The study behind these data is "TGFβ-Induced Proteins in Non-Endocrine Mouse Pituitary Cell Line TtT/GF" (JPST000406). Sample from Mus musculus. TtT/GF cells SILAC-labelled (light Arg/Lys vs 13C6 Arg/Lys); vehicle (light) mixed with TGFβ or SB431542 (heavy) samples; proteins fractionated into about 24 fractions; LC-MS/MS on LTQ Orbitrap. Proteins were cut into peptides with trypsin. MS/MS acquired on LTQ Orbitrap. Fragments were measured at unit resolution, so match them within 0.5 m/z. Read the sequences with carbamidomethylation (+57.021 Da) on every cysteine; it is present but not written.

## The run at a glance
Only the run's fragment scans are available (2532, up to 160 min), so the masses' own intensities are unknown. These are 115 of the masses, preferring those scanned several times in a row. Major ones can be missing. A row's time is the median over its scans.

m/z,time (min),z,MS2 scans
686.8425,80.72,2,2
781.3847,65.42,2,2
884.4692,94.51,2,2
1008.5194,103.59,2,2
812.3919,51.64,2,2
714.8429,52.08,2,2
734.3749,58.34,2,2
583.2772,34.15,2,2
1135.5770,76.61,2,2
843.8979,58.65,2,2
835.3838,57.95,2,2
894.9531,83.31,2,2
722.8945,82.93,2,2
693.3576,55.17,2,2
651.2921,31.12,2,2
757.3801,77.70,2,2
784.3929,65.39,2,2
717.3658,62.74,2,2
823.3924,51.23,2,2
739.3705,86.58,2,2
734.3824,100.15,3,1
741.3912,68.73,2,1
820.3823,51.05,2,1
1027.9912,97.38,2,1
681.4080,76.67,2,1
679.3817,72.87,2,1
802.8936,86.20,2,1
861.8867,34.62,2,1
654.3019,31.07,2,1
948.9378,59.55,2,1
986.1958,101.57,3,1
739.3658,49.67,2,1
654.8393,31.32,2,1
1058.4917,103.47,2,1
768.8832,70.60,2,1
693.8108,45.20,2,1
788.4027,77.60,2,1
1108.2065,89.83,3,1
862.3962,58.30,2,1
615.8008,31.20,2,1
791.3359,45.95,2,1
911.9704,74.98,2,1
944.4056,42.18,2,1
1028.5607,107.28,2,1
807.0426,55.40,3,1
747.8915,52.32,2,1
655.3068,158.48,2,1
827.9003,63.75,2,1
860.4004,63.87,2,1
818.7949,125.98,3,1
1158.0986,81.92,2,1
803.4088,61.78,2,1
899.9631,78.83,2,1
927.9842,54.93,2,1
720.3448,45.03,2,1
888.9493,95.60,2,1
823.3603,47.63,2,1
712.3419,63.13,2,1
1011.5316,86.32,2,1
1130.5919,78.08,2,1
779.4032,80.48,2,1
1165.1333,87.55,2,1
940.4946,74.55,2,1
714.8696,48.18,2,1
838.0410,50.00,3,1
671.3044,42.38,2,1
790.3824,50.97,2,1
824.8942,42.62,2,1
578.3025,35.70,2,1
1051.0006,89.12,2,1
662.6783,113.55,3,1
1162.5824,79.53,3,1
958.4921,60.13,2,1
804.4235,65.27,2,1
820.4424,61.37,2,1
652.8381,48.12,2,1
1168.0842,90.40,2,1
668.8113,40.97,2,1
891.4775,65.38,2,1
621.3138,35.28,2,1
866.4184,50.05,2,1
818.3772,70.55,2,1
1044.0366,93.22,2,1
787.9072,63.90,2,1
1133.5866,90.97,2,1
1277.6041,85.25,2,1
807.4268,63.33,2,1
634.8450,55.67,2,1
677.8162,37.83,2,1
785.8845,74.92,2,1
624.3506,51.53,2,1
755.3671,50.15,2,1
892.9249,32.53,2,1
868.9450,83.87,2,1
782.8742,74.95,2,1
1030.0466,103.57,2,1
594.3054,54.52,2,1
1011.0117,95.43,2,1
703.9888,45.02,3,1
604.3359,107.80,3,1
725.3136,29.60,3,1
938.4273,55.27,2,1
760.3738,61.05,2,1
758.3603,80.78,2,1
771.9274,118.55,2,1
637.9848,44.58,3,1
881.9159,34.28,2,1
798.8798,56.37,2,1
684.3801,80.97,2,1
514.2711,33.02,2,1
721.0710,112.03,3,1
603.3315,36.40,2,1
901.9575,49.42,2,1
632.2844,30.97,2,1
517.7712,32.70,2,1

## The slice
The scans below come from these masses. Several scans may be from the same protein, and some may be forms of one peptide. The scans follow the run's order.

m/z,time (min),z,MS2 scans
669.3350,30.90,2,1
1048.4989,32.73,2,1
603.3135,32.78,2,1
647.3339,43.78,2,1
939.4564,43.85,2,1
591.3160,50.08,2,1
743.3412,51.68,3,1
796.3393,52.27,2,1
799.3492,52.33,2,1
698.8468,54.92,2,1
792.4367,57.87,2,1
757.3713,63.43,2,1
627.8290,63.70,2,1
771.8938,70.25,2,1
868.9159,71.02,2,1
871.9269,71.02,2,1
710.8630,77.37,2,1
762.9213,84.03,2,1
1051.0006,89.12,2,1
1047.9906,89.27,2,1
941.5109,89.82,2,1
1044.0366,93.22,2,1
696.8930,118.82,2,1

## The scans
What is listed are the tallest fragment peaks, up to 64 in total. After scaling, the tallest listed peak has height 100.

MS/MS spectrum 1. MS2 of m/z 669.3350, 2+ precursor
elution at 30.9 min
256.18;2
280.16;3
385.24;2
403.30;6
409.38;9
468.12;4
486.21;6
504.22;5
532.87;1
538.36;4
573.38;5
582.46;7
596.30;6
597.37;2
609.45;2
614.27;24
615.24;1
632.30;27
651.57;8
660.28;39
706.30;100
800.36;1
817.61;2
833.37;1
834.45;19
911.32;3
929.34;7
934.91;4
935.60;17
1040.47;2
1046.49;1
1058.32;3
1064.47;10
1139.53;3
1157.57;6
Fragment annotation:
* 280.16 = y2 +VR(+6.02)
* 409.38 = y3 +E
* 538.36 = y4 +E
* 706.30 = y6 +PA
* 834.45 = y7 +Q
* 935.60 = y8 +T
* 468.12 = y8^2
* 1064.47 = y9 +E
* 582.46 = y10^2 +V
* 403.30 = b4
* 504.22 = b5 +T
* 632.30 = b6 +Q
* 800.36 = b8 +PA
* 929.34 = b9 +E
* 1058.32 = b10 +E
* 1157.57 = b11 +V
* 1046.49 = y9-H2O
* 573.38 = y10-H2O^2
* 256.18 = b3-H2O
* 385.24 = b4-H2O
* 486.21 = b5-H2O
* 614.27 = b6-H2O
* 911.32 = b9-H2O
* 1040.47 = b10-H2O
* 1139.53 = b11-H2O
* 660.28 = prec-H2O^2
Leading candidate: SSVETQPAEEVR(+6.02) - high
Source protein: Band 4.1-like protein 2 (Epb41l2, O70318)

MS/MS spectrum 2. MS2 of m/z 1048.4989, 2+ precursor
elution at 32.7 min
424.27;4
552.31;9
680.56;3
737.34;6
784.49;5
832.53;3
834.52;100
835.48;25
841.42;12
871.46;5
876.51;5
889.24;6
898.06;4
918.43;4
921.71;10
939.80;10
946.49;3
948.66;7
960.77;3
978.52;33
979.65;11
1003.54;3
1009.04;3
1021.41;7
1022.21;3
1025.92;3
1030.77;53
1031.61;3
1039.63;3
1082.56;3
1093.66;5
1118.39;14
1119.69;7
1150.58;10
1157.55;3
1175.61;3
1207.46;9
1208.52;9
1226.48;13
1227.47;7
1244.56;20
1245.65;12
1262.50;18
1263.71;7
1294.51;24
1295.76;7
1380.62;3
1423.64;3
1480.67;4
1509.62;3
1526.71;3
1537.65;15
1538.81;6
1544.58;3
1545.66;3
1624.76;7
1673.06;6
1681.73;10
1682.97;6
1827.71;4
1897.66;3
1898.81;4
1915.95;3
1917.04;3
Fragment annotation:
* 424.27 = y4
* 552.31 = y6 +GA
* 737.34 = y9 +GGA
* 834.52 = y10 +P
* 978.52 = y12 +GS
* 1093.66 = y13 +D
* 1150.58 = y14 +G
* 1207.46 = y15 +G
* 1294.51 = y16 +S
* 1423.64 = y17 +E
* 1480.67 = y18 +G
* 1537.65 = y19 +G
* 1624.76 = y20 +S
* 1681.73 = y21 +G
* 841.42 = y21^2
* 898.06 = y22^2 +L
* 948.66 = y23^2 +T
* 946.49 = b11
* 1003.54 = b12 +G
* 1118.39 = b13 +D
* 1175.61 = b14 +G
* 1262.50 = b15 +S
* 1544.58 = b19
* 1915.95 = b24
* 784.49 = b9-H2O
* 871.46 = b10-H2O
* 1157.55 = b14-H2O
* 1244.56 = b15-H2O
* 1526.71 = b19-H2O
* 918.43 = a11
* 1039.63 = prec-H2O^2
* 835.48 = y10+i
* 979.65 = y12+i
* 1245.65 = b15-H2O+i
* 1538.81 = y19+i
* 1545.66 = b19+i
* 1917.04 = b24+i
Leading candidate: LSTLGSGGESGGDGSPGGAGATAAR(+6.02) - high
Source protein: Membrane-associated progesterone receptor component 2 (Pgrmc2, Q80UU9)

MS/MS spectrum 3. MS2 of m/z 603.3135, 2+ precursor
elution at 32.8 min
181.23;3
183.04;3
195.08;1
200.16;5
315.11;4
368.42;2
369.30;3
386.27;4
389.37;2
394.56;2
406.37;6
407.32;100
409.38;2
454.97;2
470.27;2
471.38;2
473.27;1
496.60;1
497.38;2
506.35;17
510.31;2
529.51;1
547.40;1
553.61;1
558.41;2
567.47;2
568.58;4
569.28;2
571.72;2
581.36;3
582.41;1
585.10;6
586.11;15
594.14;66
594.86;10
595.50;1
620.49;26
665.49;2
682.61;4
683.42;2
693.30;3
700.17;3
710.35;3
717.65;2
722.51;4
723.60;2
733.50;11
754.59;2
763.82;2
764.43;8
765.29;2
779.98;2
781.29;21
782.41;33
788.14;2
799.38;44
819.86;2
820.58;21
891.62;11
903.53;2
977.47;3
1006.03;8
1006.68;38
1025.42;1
Fragment annotation:
* 181.23 = y1 +R(+6.02)
* 407.32 = y3 +PE
* 506.35 = y4 +V
* 620.49 = y5 +N
* 733.50 = y6 +L
* 820.58 = y7 +S
* 891.62 = y8 +A
* 1006.68 = y9 +D
* 200.16 = b2 +AQ
* 315.11 = b3 +D
* 386.27 = b4 +A
* 586.11 = b6 +SL
* 799.38 = b8 +NV
* 183.04 = b2-NH3
* 368.42 = b4-H2O
* 369.30 = b4-NH3
* 569.28 = b6-NH3
* 781.29 = b8-H2O
* 782.41 = b8-NH3
* 558.41 = a6
* 594.14 = prec-H2O^2
Leading candidate: AQDASLNVPER(+6.02) - high
Source protein: Myb-binding protein 1A (Mybbp1a, Q7TPV4)

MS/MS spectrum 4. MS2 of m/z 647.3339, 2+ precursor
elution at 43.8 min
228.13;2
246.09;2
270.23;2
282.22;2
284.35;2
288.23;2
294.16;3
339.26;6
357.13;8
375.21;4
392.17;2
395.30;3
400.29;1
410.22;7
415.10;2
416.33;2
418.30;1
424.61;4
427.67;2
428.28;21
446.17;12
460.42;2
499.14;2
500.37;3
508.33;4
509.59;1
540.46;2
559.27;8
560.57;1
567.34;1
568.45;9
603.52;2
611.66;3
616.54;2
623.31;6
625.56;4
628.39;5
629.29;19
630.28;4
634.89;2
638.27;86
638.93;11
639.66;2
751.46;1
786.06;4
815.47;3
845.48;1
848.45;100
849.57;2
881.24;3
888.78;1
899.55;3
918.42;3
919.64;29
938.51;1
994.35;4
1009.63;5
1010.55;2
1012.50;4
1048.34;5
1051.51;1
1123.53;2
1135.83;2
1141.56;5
Fragment annotation:
* 395.30 = y3 +LEK(+6.02)
* 508.33 = y4 +L
* 623.31 = y5 +D
* 848.45 = y7 +PQ
* 919.64 = y8 +A
* 460.42 = y8^2
* 568.45 = y10^2 +SE
* 375.21 = b4
* 446.17 = b5 +A
* 1012.50 = b10
* 1141.56 = b11 +E
* 559.27 = y10-H2O^2
* 357.13 = b4-H2O
* 428.28 = b5-H2O
* 638.27 = prec-H2O^2
* 849.57 = y7+i
Leading candidate: TGSEAPQDLLEK(+6.02) - high
Source protein: Thimet oligopeptidase (Thop1, Q8C1A5)

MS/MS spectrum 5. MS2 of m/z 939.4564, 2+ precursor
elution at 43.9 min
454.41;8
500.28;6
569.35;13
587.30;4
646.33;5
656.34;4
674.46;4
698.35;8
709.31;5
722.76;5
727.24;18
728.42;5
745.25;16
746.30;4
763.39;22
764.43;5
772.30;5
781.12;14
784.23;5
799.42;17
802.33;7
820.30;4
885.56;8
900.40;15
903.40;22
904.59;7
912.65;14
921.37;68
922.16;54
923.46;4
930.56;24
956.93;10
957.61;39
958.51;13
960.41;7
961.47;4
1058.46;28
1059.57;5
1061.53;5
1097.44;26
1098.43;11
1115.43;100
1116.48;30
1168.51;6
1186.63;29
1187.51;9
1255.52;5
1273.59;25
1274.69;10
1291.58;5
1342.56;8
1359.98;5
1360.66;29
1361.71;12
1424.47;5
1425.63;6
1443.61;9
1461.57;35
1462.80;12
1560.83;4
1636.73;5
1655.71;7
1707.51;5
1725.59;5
Fragment annotation:
* 454.41 = y4
* 569.35 = y5 +D
* 698.35 = y6 +E
* 799.42 = y7 +T
* 900.40 = y8 +T
* 957.61 = y9 +G
* 1058.46 = y10 +T
* 1115.43 = y11 +G
* 1186.63 = y12 +A
* 1273.59 = y13 +S
* 1360.66 = y14 +S
* 1461.57 = y15 +T
* 1560.83 = y16 +V
* 781.12 = y16^2
* 763.39 = b8
* 820.30 = b9 +G
* 921.37 = b10 +T
* 1424.47 = b15
* 1725.59 = b18 +TEA
* 1097.44 = y11-H2O
* 1168.51 = y12-H2O
* 1255.52 = y13-H2O
* 1342.56 = y14-H2O
* 1443.61 = y15-H2O
* 1655.71 = y17-H2O
* 500.28 = b5-H2O
* 587.30 = b6-H2O
* 674.46 = b7-H2O
* 745.25 = b8-H2O
* 802.33 = b9-H2O
* 903.40 = b10-H2O
* 960.41 = b11-H2O
* 1061.53 = b12-H2O
* 1291.58 = b14-H2O
* 1636.73 = b17-H2O
* 930.56 = prec-H2O^2
* 746.30 = b8-H2O+i
* 764.43 = b8+i
* 904.59 = b10-H2O+i
* 958.51 = y9+i
* 961.47 = b11-H2O+i
* 1059.57 = y10+i
* 1098.43 = y11-H2O+i
* 1116.48 = y11+i
* 1187.51 = y12+i
* 1274.69 = y13+i
* 1361.71 = y14+i
* 1425.63 = b15+i
Leading candidate: FGIVTSSAGTGTTEDTEAK(+6.02) - high
Source protein: SAP domain-containing ribonucleoprotein (Sarnp, Q9D1J3)

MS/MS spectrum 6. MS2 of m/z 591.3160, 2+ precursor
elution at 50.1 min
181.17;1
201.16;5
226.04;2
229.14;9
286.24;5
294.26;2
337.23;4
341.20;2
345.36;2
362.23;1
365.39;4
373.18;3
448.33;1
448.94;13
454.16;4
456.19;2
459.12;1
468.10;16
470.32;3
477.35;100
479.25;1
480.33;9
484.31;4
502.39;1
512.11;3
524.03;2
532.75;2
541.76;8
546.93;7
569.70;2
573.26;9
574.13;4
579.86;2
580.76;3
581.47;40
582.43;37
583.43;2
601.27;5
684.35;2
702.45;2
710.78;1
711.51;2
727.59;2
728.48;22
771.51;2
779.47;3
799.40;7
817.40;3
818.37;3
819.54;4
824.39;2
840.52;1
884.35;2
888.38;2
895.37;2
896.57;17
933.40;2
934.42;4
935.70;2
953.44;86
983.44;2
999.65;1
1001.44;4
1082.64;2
Fragment annotation:
* 480.33 = y4
* 581.47 = y5 +T
* 728.48 = y6 +F
* 896.57 = y8 +PA
* 448.94 = y8^2
* 953.44 = y9 +G
* 477.35 = y9^2
* 541.76 = y10^2 +E
* 229.14 = b2 +VE
* 286.24 = b3 +G
* 454.16 = b5 +PA
* 601.27 = b6 +F
* 817.40 = b8 +TD
* 1001.44 = b10 +AI
* 711.51 = y6-NH3
* 201.16 = a2
* 573.26 = a6
Leading candidate: VEGPAFTDAIR(+6.02) - high
Source protein: Protein Niban 2 (Niban2, Q8R1F1)

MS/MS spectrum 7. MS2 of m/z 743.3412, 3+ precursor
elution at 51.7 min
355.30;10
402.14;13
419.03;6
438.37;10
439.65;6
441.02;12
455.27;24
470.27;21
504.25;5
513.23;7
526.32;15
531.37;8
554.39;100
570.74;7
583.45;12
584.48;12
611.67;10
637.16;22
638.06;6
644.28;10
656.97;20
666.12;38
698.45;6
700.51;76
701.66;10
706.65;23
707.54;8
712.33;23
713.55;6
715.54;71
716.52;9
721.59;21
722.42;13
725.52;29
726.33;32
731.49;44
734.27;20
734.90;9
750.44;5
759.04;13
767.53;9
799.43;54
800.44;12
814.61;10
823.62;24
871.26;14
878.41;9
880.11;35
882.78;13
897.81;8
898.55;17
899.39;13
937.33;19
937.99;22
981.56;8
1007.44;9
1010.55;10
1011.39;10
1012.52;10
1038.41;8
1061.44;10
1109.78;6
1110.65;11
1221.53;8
Fragment annotation:
* 355.30 = y3 +SDK(+6.02)
* 470.27 = y4 +D
* 583.45 = y5 +L
* 712.33 = y6 +E
* 799.43 = y7 +S
* 898.55 = y8 +V
* 1061.44 = y9 +Y
* 531.37 = y9^2
* 1221.53 = y10 +C
* 611.67 = y10^2
* 897.81 = y16^2
* 878.41 = b9
* 439.65 = b9^2
* 1007.44 = b10 +E
* 584.48 = b11^2 +C
* 666.12 = b12^2 +Y
* 715.54 = b13^2 +V
* 759.04 = b14^2 +S
* 823.62 = b15^2 +E
* 880.11 = b16^2 +L
* 1038.41 = b19^2 +DSD
* 656.97 = b12-H2O^2
* 814.61 = b15-H2O^2
* 731.49 = b8-H2O or y12-H2O^2
* 800.44 = y7+i
* 899.39 = y8+i
Leading candidate: VHTPSGAVEECYVSELDSDK(+6.02) - high
Source protein: Filamin-C (Flnc, Q8VHX6)

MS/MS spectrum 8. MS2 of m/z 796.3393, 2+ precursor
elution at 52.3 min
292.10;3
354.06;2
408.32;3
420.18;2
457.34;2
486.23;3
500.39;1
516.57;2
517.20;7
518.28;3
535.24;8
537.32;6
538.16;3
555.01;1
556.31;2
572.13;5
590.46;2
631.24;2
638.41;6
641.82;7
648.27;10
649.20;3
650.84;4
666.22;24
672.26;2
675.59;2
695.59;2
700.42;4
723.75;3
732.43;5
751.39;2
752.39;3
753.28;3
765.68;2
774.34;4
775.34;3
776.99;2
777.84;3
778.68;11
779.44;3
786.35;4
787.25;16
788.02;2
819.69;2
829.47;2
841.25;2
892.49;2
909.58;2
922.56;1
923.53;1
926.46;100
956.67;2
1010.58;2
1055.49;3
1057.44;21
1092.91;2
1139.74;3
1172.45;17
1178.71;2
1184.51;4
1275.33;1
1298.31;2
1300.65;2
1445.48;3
Fragment annotation:
* 408.32 = y3 +NFK
* 537.32 = y4 +E
* 700.42 = y5 +Y
* 926.46 = y7 +PE
* 1057.44 = y8 +M
* 1172.45 = y9 +D
* 1300.65 = y10 +Q
* 650.84 = y10^2
* 732.43 = y11^2 +Y
* 292.10 = b3 +AGY
* 420.18 = b4 +Q
* 535.24 = b5 +D
* 666.22 = b6 +M
* 1055.49 = b9 +PEY
* 1184.51 = b10 +E
* 1445.48 = b12 +NF
* 517.20 = b5-H2O
* 648.27 = b6-H2O
* 787.25 = prec-H2O^2
* 538.16 = y4+i
Leading candidate: AGYQDMPEYENFK - high
Source protein: Protein transport protein Sec23B (Sec23b, Q9D662)

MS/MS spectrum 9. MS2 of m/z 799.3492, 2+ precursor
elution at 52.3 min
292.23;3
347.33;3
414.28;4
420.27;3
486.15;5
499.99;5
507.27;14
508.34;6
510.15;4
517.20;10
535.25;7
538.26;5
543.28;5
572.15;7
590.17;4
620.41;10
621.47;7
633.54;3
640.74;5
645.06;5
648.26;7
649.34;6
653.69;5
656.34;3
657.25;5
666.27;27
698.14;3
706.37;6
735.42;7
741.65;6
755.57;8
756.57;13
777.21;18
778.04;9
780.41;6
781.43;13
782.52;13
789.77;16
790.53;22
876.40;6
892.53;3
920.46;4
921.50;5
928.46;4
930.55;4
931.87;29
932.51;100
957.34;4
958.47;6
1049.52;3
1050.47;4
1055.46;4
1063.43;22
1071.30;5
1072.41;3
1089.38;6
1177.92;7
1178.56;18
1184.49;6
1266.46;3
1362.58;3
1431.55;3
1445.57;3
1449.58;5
Relative to scan 8, this peptide measures about 6.02 Da heavier. The peaks in common include scan 8's b3, b4, b5, b6, b9, b10 and b12. Shifted by that mass: that scan's y3 to 414.28, y4 to 543.28, y5 to 706.37, y7 to 932.51, y8 to 1063.43.
Fragment annotation:
* 414.28 = y3 +NFK(+6.02)
* 543.28 = y4 +E
* 706.37 = y5 +Y
* 932.51 = y7 +PE
* 1063.43 = y8 +M
* 1178.56 = y9 +D
* 292.23 = b3 +AGY
* 420.27 = b4 +Q
* 535.25 = b5 +D
* 666.27 = b6 +M
* 1055.46 = b9 +PEY
* 1184.49 = b10 +E
* 1445.57 = b12 +NF
* 517.20 = b5-H2O
* 648.26 = b6-H2O
* 507.27 = a5
* 790.53 = prec-H2O^2
Leading candidate: AGYQDMPEYENFK(+6.02) - high
Source protein: Protein transport protein Sec23B (Sec23b, Q9D662)

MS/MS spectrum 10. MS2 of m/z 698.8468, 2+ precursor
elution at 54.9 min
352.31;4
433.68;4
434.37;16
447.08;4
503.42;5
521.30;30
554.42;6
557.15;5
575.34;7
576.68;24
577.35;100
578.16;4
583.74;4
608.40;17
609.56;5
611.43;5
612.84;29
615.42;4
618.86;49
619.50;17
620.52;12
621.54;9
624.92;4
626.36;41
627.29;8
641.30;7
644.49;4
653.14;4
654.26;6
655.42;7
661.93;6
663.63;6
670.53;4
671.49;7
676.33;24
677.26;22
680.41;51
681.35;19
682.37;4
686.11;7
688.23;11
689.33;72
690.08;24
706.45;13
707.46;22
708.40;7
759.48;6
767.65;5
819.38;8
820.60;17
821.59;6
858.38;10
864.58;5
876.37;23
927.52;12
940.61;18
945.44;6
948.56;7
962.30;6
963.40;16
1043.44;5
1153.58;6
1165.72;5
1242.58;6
Fragment annotation:
* 434.37 = y4
* 521.30 = y5 +S
* 927.52 = y8 +CFV
* 1153.58 = y10 +PE
* 577.35 = y10^2
* 612.84 = y11^2 +A
* 670.53 = y12^2 +D
* 876.37 = b8
* 963.40 = b9 +S
* 503.42 = y5-H2O
* 858.38 = b8-H2O
* 945.44 = b9-H2O
Leading candidate: GDAPECFVSPLAK(+6.02) - high
Source protein: Monofunctional C1-tetrahydrofolate synthase, mitochondrial (Mthfd1l, Q3V3R1)

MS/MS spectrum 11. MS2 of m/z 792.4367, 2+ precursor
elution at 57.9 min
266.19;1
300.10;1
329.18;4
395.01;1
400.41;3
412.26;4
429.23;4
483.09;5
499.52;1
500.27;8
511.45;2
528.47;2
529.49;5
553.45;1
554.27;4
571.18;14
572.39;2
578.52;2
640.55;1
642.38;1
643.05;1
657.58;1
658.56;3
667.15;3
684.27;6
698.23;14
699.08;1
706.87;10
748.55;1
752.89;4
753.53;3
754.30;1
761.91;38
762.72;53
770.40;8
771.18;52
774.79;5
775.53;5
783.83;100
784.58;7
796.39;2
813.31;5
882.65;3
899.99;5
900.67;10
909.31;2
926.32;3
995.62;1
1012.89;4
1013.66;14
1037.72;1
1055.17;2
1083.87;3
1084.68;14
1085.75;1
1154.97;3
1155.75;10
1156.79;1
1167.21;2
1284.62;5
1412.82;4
Fragment annotation:
* 500.27 = y4
* 571.18 = y5 +A
* 900.67 = b8
* 1013.66 = b9 +L
* 1084.68 = b10 +A
* 1284.62 = b12 +SI
* 882.65 = b8-H2O
* 1085.75 = b10+i
Leading candidate: SIEELDNVLASIFK(+6.02) - high
Source protein: B-cell scaffold protein with ankyrin repeats (Bank1, Q80VH0)

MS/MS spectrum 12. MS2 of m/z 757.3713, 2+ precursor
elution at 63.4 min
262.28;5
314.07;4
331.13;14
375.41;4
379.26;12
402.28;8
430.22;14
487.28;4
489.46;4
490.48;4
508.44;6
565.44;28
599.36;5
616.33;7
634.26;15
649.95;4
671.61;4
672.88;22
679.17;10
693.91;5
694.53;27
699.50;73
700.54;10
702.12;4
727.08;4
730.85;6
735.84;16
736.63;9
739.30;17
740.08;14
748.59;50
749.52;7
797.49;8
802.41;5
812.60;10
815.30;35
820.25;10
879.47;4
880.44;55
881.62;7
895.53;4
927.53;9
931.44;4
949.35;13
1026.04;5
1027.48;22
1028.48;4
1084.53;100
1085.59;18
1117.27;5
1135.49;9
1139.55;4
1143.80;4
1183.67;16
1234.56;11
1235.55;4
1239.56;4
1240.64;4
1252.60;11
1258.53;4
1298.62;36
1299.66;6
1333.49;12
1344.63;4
Fragment annotation:
* 379.26 = y3 +VVR(+6.02)
* 508.44 = y4 +E
* 565.44 = y5 +G
* 694.53 = y6 +E
* 880.44 = y7 +W
* 1027.48 = y8 +F
* 1084.53 = y9 +G
* 1183.67 = y10 +V
* 1298.62 = y11 +D
* 649.95 = y11^2
* 331.13 = b3 +SQD
* 430.22 = b4 +V
* 487.28 = b5 +G
* 634.26 = b6 +F
* 820.25 = b7 +W
* 949.35 = b8 +E
* 1135.49 = b10 +GE
* 1234.56 = b11 +V
* 1333.49 = b12 +V
* 262.28 = y2-H2O
* 314.07 = b3-NH3
* 616.33 = b6-H2O
* 802.41 = b7-H2O
* 931.44 = b8-H2O
* 748.59 = prec-H2O^2
* 881.62 = y7+i
* 1028.48 = y8+i
* 1085.59 = y9+i
* 1235.55 = b11+i
* 1299.66 = y11+i
Leading candidate: SQDVGFWEGEVVR(+6.02) - high
Source protein: LIM domain and actin-binding protein 1 (Lima1, Q9ERG0)

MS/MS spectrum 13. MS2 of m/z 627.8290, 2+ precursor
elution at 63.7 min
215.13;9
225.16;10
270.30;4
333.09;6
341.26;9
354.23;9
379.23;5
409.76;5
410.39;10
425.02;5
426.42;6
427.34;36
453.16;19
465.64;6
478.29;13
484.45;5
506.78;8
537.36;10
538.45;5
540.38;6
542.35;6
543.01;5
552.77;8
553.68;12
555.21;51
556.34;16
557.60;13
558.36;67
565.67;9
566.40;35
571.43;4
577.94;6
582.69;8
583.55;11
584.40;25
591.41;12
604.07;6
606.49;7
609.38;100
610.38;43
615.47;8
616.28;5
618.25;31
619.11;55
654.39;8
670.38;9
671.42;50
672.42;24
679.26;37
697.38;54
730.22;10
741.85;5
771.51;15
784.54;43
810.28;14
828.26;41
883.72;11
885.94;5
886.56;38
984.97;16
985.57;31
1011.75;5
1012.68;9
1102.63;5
Fragment annotation:
* 427.34 = y3 +CNK(+6.02)
* 558.36 = y4 +M
* 671.42 = y5 +L
* 784.54 = y6 +L
* 883.72 = y7 +V
* 1012.68 = y8 +E
* 506.78 = y8^2
* 584.40 = b5
* 697.38 = b6 +L
* 1102.63 = b9 +MCN
* 540.38 = y4-H2O
* 654.39 = y5-NH3
* 225.16 = b2-H2O
* 354.23 = b3-H2O
* 453.16 = b4-H2O
* 566.40 = b5-H2O
* 215.13 = a2
* 619.11 = prec-H2O^2
* 672.42 = y5+i
Leading candidate: ELEVLLMCNK(+6.02) - high
Source protein: Large ribosomal subunit protein eL32 (Rpl32, P62911)

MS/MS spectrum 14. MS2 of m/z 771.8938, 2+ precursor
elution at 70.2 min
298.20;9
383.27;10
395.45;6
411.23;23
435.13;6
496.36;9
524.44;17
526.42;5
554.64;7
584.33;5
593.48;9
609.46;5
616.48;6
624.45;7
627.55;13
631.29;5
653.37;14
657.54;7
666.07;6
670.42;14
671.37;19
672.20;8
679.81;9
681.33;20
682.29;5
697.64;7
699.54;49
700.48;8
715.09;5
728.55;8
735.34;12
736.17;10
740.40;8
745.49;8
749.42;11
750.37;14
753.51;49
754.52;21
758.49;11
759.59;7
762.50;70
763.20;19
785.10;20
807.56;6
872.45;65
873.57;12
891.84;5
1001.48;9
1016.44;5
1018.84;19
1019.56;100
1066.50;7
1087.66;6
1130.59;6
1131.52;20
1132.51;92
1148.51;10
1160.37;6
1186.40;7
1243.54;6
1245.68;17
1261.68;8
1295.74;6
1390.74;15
Fragment annotation:
* 395.45 = y3 +LEK(+6.02)
* 670.42 = y5 +CD
* 872.45 = y7 +SD
* 1019.56 = y8 +F
* 1132.51 = y9 +I
* 1245.68 = y10 +I
* 728.55 = y12^2 +PL
* 298.20 = b3 +SPL
* 411.23 = b4 +I
* 524.44 = b5 +I
* 758.49 = b7 +FS
* 873.57 = b8 +D
* 1148.51 = b10 +CD
* 1261.68 = b11 +L
* 1390.74 = b12 +E
* 1001.48 = y8-H2O
* 1130.59 = b10-H2O
* 1243.54 = b11-H2O
* 383.27 = a4
* 496.36 = a5
* 653.37 = y5-NH3 or b6-H2O
* 762.50 = prec-H2O^2
* 759.59 = b7+i
Leading candidate: SPLIIFSDCDLEK(+6.02) - high
Source protein: Mitochondrial 10-formyltetrahydrofolate dehydrogenase (Aldh1l2, Q8K009)

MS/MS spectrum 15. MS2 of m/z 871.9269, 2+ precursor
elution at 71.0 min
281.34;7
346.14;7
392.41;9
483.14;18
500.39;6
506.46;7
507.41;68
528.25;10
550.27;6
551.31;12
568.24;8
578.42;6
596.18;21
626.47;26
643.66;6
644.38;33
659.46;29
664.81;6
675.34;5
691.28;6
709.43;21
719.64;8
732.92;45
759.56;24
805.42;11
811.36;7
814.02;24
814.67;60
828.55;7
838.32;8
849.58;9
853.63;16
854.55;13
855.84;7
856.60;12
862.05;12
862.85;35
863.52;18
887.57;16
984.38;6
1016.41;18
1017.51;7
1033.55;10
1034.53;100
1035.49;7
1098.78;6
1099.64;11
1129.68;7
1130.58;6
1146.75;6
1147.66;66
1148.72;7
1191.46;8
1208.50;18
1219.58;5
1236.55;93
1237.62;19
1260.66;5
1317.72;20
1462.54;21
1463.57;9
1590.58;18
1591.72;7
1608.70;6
Fragment annotation:
* 281.34 = y2 +QK(+6.02)
* 507.41 = y4 +PE
* 644.38 = y5 +H
* 759.56 = y6 +D
* 887.57 = y7 +Q
* 1034.53 = y8 +F
* 1147.66 = y9 +L
* 1260.66 = y10 +L
* 1317.72 = y11 +G
* 659.46 = y11^2
* 732.92 = y12^2 +F
* 814.67 = y13^2 +Y
* 483.14 = b4
* 596.18 = b5 +L
* 709.43 = b6 +L
* 856.60 = b7 +F
* 984.38 = b8 +Q
* 1099.64 = b9 +D
* 1236.55 = b10 +H
* 1462.54 = b12 +PE
* 1590.58 = b13 +Q
* 626.47 = y5-H2O
* 1016.41 = y8-H2O
* 1129.68 = y9-H2O
* 805.42 = y13-H2O^2
* 578.42 = b5-H2O
* 691.28 = b6-H2O
* 838.32 = b7-H2O
* 1219.58 = b10-NH3
* 568.24 = a5
* 828.55 = a7
* 1208.50 = a10
* 862.85 = prec-H2O^2
* 1035.49 = y8+i
* 1148.72 = y9+i
* 1237.62 = b10+i
* 1463.57 = b12+i
* 1591.72 = b13+i
Leading candidate: DYFGLLFQDHPEQK(+6.02) - high
Source protein: Band 4.1-like protein 2 (Epb41l2, O70318)

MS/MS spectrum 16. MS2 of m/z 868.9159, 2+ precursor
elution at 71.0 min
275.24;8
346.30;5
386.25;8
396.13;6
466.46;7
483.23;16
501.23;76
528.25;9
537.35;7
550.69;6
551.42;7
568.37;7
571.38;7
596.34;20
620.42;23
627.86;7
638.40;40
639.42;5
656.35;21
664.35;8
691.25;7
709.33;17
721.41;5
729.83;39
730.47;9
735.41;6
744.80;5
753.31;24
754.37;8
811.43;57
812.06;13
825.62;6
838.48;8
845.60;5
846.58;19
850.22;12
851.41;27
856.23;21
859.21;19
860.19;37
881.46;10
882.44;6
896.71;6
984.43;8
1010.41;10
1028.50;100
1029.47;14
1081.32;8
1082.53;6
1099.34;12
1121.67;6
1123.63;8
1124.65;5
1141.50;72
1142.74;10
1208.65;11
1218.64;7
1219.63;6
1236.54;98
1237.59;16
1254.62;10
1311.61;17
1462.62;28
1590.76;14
Compared with scan 15, this peptide measures about 6.02 Da lighter. The peaks in common include scan 15's b5, b6, b8, b9, b10, b12 and b13. Moved by the same mass: that scan's y2 to 275.24, y4 to 501.23, y5 to 638.40, y6 to 753.31, y7 to 881.46.
Fragment annotation:
* 275.24 = y2 +QK
* 501.23 = y4 +PE
* 638.40 = y5 +H
* 753.31 = y6 +D
* 881.46 = y7 +Q
* 1028.50 = y8 +F
* 1141.50 = y9 +L
* 571.38 = y9^2
* 1254.62 = y10 +L
* 627.86 = y10^2
* 1311.61 = y11 +G
* 656.35 = y11^2
* 729.83 = y12^2 +F
* 811.43 = y13^2 +Y
* 596.34 = b5
* 709.33 = b6 +L
* 984.43 = b8 +FQ
* 1099.34 = b9 +D
* 1236.54 = b10 +H
* 1462.62 = b12 +PE
* 1590.76 = b13 +Q
* 386.25 = y3-H2O
* 735.41 = y6-H2O
* 1010.41 = y8-H2O
* 1123.63 = y9-H2O
* 691.25 = b6-H2O
* 838.48 = b7-H2O
* 1218.64 = b10-H2O
* 568.37 = a5
* 483.23 = b4 or y4-H2O
* 860.19 = prec-H2O^2
* 639.42 = y5+i
* 754.37 = y6+i
* 882.44 = y7+i
* 1029.47 = y8+i
* 1124.65 = y9-H2O+i
Leading candidate: DYFGLLFQDHPEQK - high
Source protein: Band 4.1-like protein 2 (Epb41l2, O70318)

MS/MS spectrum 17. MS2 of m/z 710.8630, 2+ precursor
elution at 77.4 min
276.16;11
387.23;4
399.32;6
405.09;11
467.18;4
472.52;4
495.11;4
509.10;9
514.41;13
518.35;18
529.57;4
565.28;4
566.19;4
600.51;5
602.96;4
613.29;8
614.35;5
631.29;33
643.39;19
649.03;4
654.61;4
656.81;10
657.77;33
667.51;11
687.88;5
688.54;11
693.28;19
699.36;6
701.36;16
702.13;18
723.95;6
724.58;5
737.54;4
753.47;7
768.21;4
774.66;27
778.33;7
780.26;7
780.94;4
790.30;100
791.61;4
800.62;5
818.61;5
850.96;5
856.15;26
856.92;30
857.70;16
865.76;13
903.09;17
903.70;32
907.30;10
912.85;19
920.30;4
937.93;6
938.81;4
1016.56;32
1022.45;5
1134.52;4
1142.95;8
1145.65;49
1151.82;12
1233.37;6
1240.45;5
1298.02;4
Fragment annotation:
* 399.32 = y3 +FAR(+6.02)
* 514.41 = y4 +D
* 643.39 = y5 +E
* 790.30 = y6 +F
* 903.70 = y7 +I
* 1016.56 = y8 +L
* 509.10 = y8^2
* 1145.65 = y9 +E
* 276.16 = b2 +FQ
* 405.09 = b3 +E
* 518.35 = b4 +L
* 631.29 = b5 +I
* 778.33 = b6 +F
* 907.30 = b7 +E
* 1022.45 = b8 +D
* 1240.45 = b10 +FA
* 387.23 = b3-H2O
* 613.29 = b5-H2O
* 702.13 = prec-H2O^2
Leading candidate: FQELIFEDFAR(+6.02) - high
Source protein: Protein Niban 2 (Niban2, Q8R1F1)

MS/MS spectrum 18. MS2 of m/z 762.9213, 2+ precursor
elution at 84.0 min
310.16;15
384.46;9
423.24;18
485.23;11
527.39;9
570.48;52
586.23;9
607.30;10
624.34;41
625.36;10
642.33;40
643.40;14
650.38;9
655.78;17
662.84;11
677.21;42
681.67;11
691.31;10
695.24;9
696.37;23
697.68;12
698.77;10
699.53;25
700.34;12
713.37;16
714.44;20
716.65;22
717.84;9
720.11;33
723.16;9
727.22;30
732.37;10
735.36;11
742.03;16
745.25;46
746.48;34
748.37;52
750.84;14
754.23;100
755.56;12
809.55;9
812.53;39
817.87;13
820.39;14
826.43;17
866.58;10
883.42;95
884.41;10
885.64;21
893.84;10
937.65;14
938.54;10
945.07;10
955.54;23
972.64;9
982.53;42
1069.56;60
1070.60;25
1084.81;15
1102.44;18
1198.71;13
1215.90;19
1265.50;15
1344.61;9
Fragment annotation:
* 310.16 = y2 +ER(+6.02)
* 423.24 = y3 +L
* 570.48 = y4 +F
* 699.53 = y5 +E
* 812.53 = y6 +L
* 883.42 = y7 +A
* 982.53 = y8 +V
* 1069.56 = y9 +S
* 642.33 = b6
* 713.37 = b7 +A
* 826.43 = b8 +L
* 955.54 = b9 +E
* 1102.44 = b10 +F
* 1344.61 = b12 +LE
* 624.34 = b6-H2O
* 695.24 = b7-H2O
* 696.37 = b7-NH3
* 1198.71 = b11-NH3
* 754.23 = prec-H2O^2
* 625.36 = b6-H2O+i
* 643.40 = b6+i
* 700.34 = y5+i
* 884.41 = y7+i
* 1070.60 = y9+i
Leading candidate: LENVSVALEFLER(+6.02) - high
Source protein: Filamin-C (Flnc, Q8VHX6)

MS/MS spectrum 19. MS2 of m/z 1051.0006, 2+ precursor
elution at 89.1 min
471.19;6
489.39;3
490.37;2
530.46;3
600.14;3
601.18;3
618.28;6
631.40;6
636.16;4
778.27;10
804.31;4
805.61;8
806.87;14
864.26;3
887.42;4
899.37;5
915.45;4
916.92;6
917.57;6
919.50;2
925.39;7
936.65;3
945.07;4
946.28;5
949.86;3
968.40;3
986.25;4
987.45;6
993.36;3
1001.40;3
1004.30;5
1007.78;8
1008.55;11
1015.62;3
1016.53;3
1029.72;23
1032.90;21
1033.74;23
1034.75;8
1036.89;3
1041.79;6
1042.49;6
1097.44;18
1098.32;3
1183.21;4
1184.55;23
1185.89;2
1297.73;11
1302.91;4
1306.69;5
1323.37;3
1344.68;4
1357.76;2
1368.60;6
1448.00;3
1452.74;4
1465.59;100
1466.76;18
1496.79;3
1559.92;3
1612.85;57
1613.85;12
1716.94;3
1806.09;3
Fragment annotation:
* 530.46 = y4
* 631.40 = y5 +T
* 778.27 = y6 +F
* 925.39 = y7 +F
* 1097.44 = y9 +GD
* 1184.55 = y10 +S
* 1297.73 = y11 +L
* 1368.60 = y12 +A
* 1465.59 = y13 +P
* 1612.85 = y14 +F
* 806.87 = y14^2
* 1007.78 = y18^2
* 489.39 = b5
* 636.16 = b6 +F
* 804.31 = b8 +PA
* 917.57 = b9 +L
* 471.19 = b5-H2O
* 618.28 = b6-H2O
* 899.37 = b9-H2O
* 987.45 = b10-NH3
* 1306.69 = b13-NH3
* 1452.74 = b14-H2O
* 1716.94 = b16-H2O
* 1098.32 = y9+i
* 1466.76 = y13+i
* 1613.85 = y14+i
Leading candidate: SSQSVFPALSGDFFTYADR(+6.02) - high
Source protein: Alpha-mannosidase 2 (Man2a1, P27046)

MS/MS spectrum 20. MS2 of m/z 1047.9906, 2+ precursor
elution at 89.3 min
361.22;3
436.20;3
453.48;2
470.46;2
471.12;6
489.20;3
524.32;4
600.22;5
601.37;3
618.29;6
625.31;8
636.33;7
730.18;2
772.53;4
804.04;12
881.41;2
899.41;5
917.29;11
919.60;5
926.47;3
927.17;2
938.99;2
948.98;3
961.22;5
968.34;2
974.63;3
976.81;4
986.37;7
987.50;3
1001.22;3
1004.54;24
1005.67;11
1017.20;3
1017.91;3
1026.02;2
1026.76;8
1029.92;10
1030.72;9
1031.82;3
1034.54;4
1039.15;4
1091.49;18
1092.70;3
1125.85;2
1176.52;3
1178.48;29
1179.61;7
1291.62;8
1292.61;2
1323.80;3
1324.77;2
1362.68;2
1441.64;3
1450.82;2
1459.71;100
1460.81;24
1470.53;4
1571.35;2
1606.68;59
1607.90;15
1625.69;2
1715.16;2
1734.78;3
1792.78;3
Against scan 19, this peptide measures about 6.02 Da lighter. Shared peaks include that scan's b5, b6 and b9. Shifted by that mass: scan 19's y4 to 524.32, y5 to 625.31, y6 to 772.53, y7 to 919.60, y9 to 1091.49.
Fragment annotation:
* 361.22 = y3 +ADR
* 524.32 = y4 +Y
* 625.31 = y5 +T
* 772.53 = y6 +F
* 919.60 = y7 +F
* 1034.54 = y8 +D
* 1091.49 = y9 +G
* 1178.48 = y10 +S
* 1291.62 = y11 +L
* 1362.68 = y12 +A
* 1459.71 = y13 +P
* 1606.68 = y14 +F
* 804.04 = y14^2
* 1792.78 = y16 +SV
* 489.20 = b5
* 636.33 = b6 +F
* 917.29 = b9 +PAL
* 1004.54 = b10 +S
* 1176.52 = b12 +GD
* 1734.78 = b16
* 1441.64 = y13-H2O
* 471.12 = b5-H2O
* 618.29 = b6-H2O
* 899.41 = b9-H2O
* 1039.15 = prec-H2O^2
* 1005.67 = b10+i
* 1179.61 = y10+i
* 1292.61 = y11+i
* 1460.81 = y13+i
Leading candidate: SSQSVFPALSGDFFTYADR - high
Source protein: Alpha-mannosidase 2 (Man2a1, P27046)

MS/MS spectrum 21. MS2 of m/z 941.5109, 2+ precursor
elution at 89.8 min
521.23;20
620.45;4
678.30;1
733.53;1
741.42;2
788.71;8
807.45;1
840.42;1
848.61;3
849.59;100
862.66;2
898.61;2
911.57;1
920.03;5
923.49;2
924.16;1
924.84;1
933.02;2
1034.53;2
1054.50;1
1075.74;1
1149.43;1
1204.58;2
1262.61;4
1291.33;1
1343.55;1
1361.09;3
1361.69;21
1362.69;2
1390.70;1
Fragment annotation:
* 521.23 = y5
* 620.45 = y6 +V
* 848.61 = y8 +DL
* 849.59 = y15^2
* 1262.61 = b11
* 1361.69 = b12 +V
* 1362.69 = b12+i
Leading candidate: ALPPLWENLDLVPAGDR(+6.02) - high
Source protein: Carbonic anhydrase 5B, mitochondrial (Ca5b, Q9QZA0)

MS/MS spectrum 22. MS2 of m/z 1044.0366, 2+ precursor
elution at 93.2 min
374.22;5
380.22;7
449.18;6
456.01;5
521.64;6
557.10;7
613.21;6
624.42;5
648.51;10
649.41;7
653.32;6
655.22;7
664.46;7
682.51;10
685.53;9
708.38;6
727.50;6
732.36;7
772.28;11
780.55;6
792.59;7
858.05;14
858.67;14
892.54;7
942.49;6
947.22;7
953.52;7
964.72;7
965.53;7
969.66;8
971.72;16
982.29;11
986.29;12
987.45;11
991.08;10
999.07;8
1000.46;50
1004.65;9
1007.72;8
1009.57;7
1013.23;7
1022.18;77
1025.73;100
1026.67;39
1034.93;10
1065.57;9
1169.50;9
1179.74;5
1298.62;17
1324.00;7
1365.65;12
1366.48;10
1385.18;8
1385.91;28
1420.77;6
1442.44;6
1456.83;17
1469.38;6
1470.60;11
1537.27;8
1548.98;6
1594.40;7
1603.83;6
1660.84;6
Fragment annotation:
* 380.22 = y3 +LNK(+6.02)
* 1022.18 = y9
* 1169.50 = y10 +F
* 1298.62 = y11 +E
* 1385.91 = y12 +S
* 1456.83 = y13 +A
* 1603.83 = y14 +F
* 1065.57 = b10
* 1004.65 = y9-H2O
* 613.21 = b6-H2O
* 1420.77 = b13-H2O
* 1034.93 = prec-H2O^2
Leading candidate: LPSSVFASEFEEDVGLLNK(+6.02) - high
Source protein: Protein LTV1 homolog (Ltv1, Q6NSQ7)

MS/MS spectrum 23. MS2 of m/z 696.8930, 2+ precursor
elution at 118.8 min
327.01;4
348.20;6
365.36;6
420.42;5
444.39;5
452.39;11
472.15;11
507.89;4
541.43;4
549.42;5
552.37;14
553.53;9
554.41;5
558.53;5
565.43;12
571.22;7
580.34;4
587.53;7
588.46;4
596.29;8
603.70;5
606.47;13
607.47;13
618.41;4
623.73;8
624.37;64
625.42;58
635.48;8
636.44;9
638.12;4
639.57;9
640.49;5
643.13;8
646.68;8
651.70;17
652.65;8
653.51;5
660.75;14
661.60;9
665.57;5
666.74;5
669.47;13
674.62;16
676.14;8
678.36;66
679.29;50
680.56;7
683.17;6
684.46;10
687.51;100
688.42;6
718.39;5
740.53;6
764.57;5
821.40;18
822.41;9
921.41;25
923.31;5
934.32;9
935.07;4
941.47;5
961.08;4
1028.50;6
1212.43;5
Fragment annotation:
* 365.36 = y3 +ALR(+6.02)
* 452.39 = y4 +S
* 565.43 = y5 +L
* 636.44 = y6 +A
* 921.41 = y9 +VDA
* 472.15 = b5
* 571.22 = b6 +V
* 941.47 = b10
* 1028.50 = b11 +S
* 1212.43 = b13 +AL
* 348.20 = y3-NH3
* 618.41 = y6-H2O
* 687.51 = prec-H2O^2
Leading candidate: TGEAIVDAALSALR(+6.02) - high
Source protein: Protein disulfide-isomerase A6 (Pdia6, Q922R8)

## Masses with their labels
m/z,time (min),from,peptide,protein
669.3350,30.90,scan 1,SSVETQPAEEVR(+6.02),Epb41l2
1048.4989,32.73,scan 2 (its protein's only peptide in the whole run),LSTLGSGGESGGDGSPGGAGATAAR(+6.02),Pgrmc2 (rests on one peptide)
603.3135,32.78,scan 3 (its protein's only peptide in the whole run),AQDASLNVPER(+6.02),Mybbp1a (rests on one peptide)
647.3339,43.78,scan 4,TGSEAPQDLLEK(+6.02),Thop1
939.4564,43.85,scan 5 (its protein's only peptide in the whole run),FGIVTSSAGTGTTEDTEAK(+6.02),Sarnp (rests on one peptide)
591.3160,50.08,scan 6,VEGPAFTDAIR(+6.02),Niban2
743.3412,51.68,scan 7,VHTPSGAVEECYVSELDSDK(+6.02),Flnc
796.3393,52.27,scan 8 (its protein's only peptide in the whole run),AGYQDMPEYENFK,Sec23b (rests on one peptide)
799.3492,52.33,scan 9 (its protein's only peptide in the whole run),AGYQDMPEYENFK(+6.02),Sec23b (rests on one peptide)
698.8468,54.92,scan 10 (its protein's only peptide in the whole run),GDAPECFVSPLAK(+6.02),Mthfd1l (rests on one peptide)
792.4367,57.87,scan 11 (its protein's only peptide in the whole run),SIEELDNVLASIFK(+6.02),Bank1 (rests on one peptide)
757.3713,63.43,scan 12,SQDVGFWEGEVVR(+6.02),Lima1
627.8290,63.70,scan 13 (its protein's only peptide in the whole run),ELEVLLMCNK(+6.02),Rpl32 (rests on one peptide)
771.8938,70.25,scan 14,SPLIIFSDCDLEK(+6.02),Aldh1l2
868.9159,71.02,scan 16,DYFGLLFQDHPEQK,Epb41l2
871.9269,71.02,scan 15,DYFGLLFQDHPEQK(+6.02),Epb41l2
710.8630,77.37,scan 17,FQELIFEDFAR(+6.02),Niban2
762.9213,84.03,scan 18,LENVSVALEFLER(+6.02),Flnc
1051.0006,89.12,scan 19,SSQSVFPALSGDFFTYADR(+6.02),Man2a1
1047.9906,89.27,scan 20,SSQSVFPALSGDFFTYADR,Man2a1
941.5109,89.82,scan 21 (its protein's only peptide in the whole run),ALPPLWENLDLVPAGDR(+6.02),Ca5b (rests on one peptide)
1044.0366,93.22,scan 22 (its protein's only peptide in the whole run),LPSSVFASEFEEDVGLLNK(+6.02),Ltv1 (rests on one peptide)
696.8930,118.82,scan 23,TGEAIVDAALSALR(+6.02),Pdia6

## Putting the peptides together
- Scans 1, 15 and 16: 2 peptides of Band 4.1-like protein 2 (Epb41l2, O70318). These scans cover residues 152-163 and 250-263 of its 988 residues.
- Scans 6 and 17: 2 peptides of Protein Niban 2 (Niban2, Q8R1F1). These scans cover residues 204-214 and 519-529 of its 749 residues.
- Scans 7 and 18: 2 peptides of Filamin-C (Flnc, Q8VHX6). These scans cover residues 98-110 and 2445-2464 of its 2726 residues.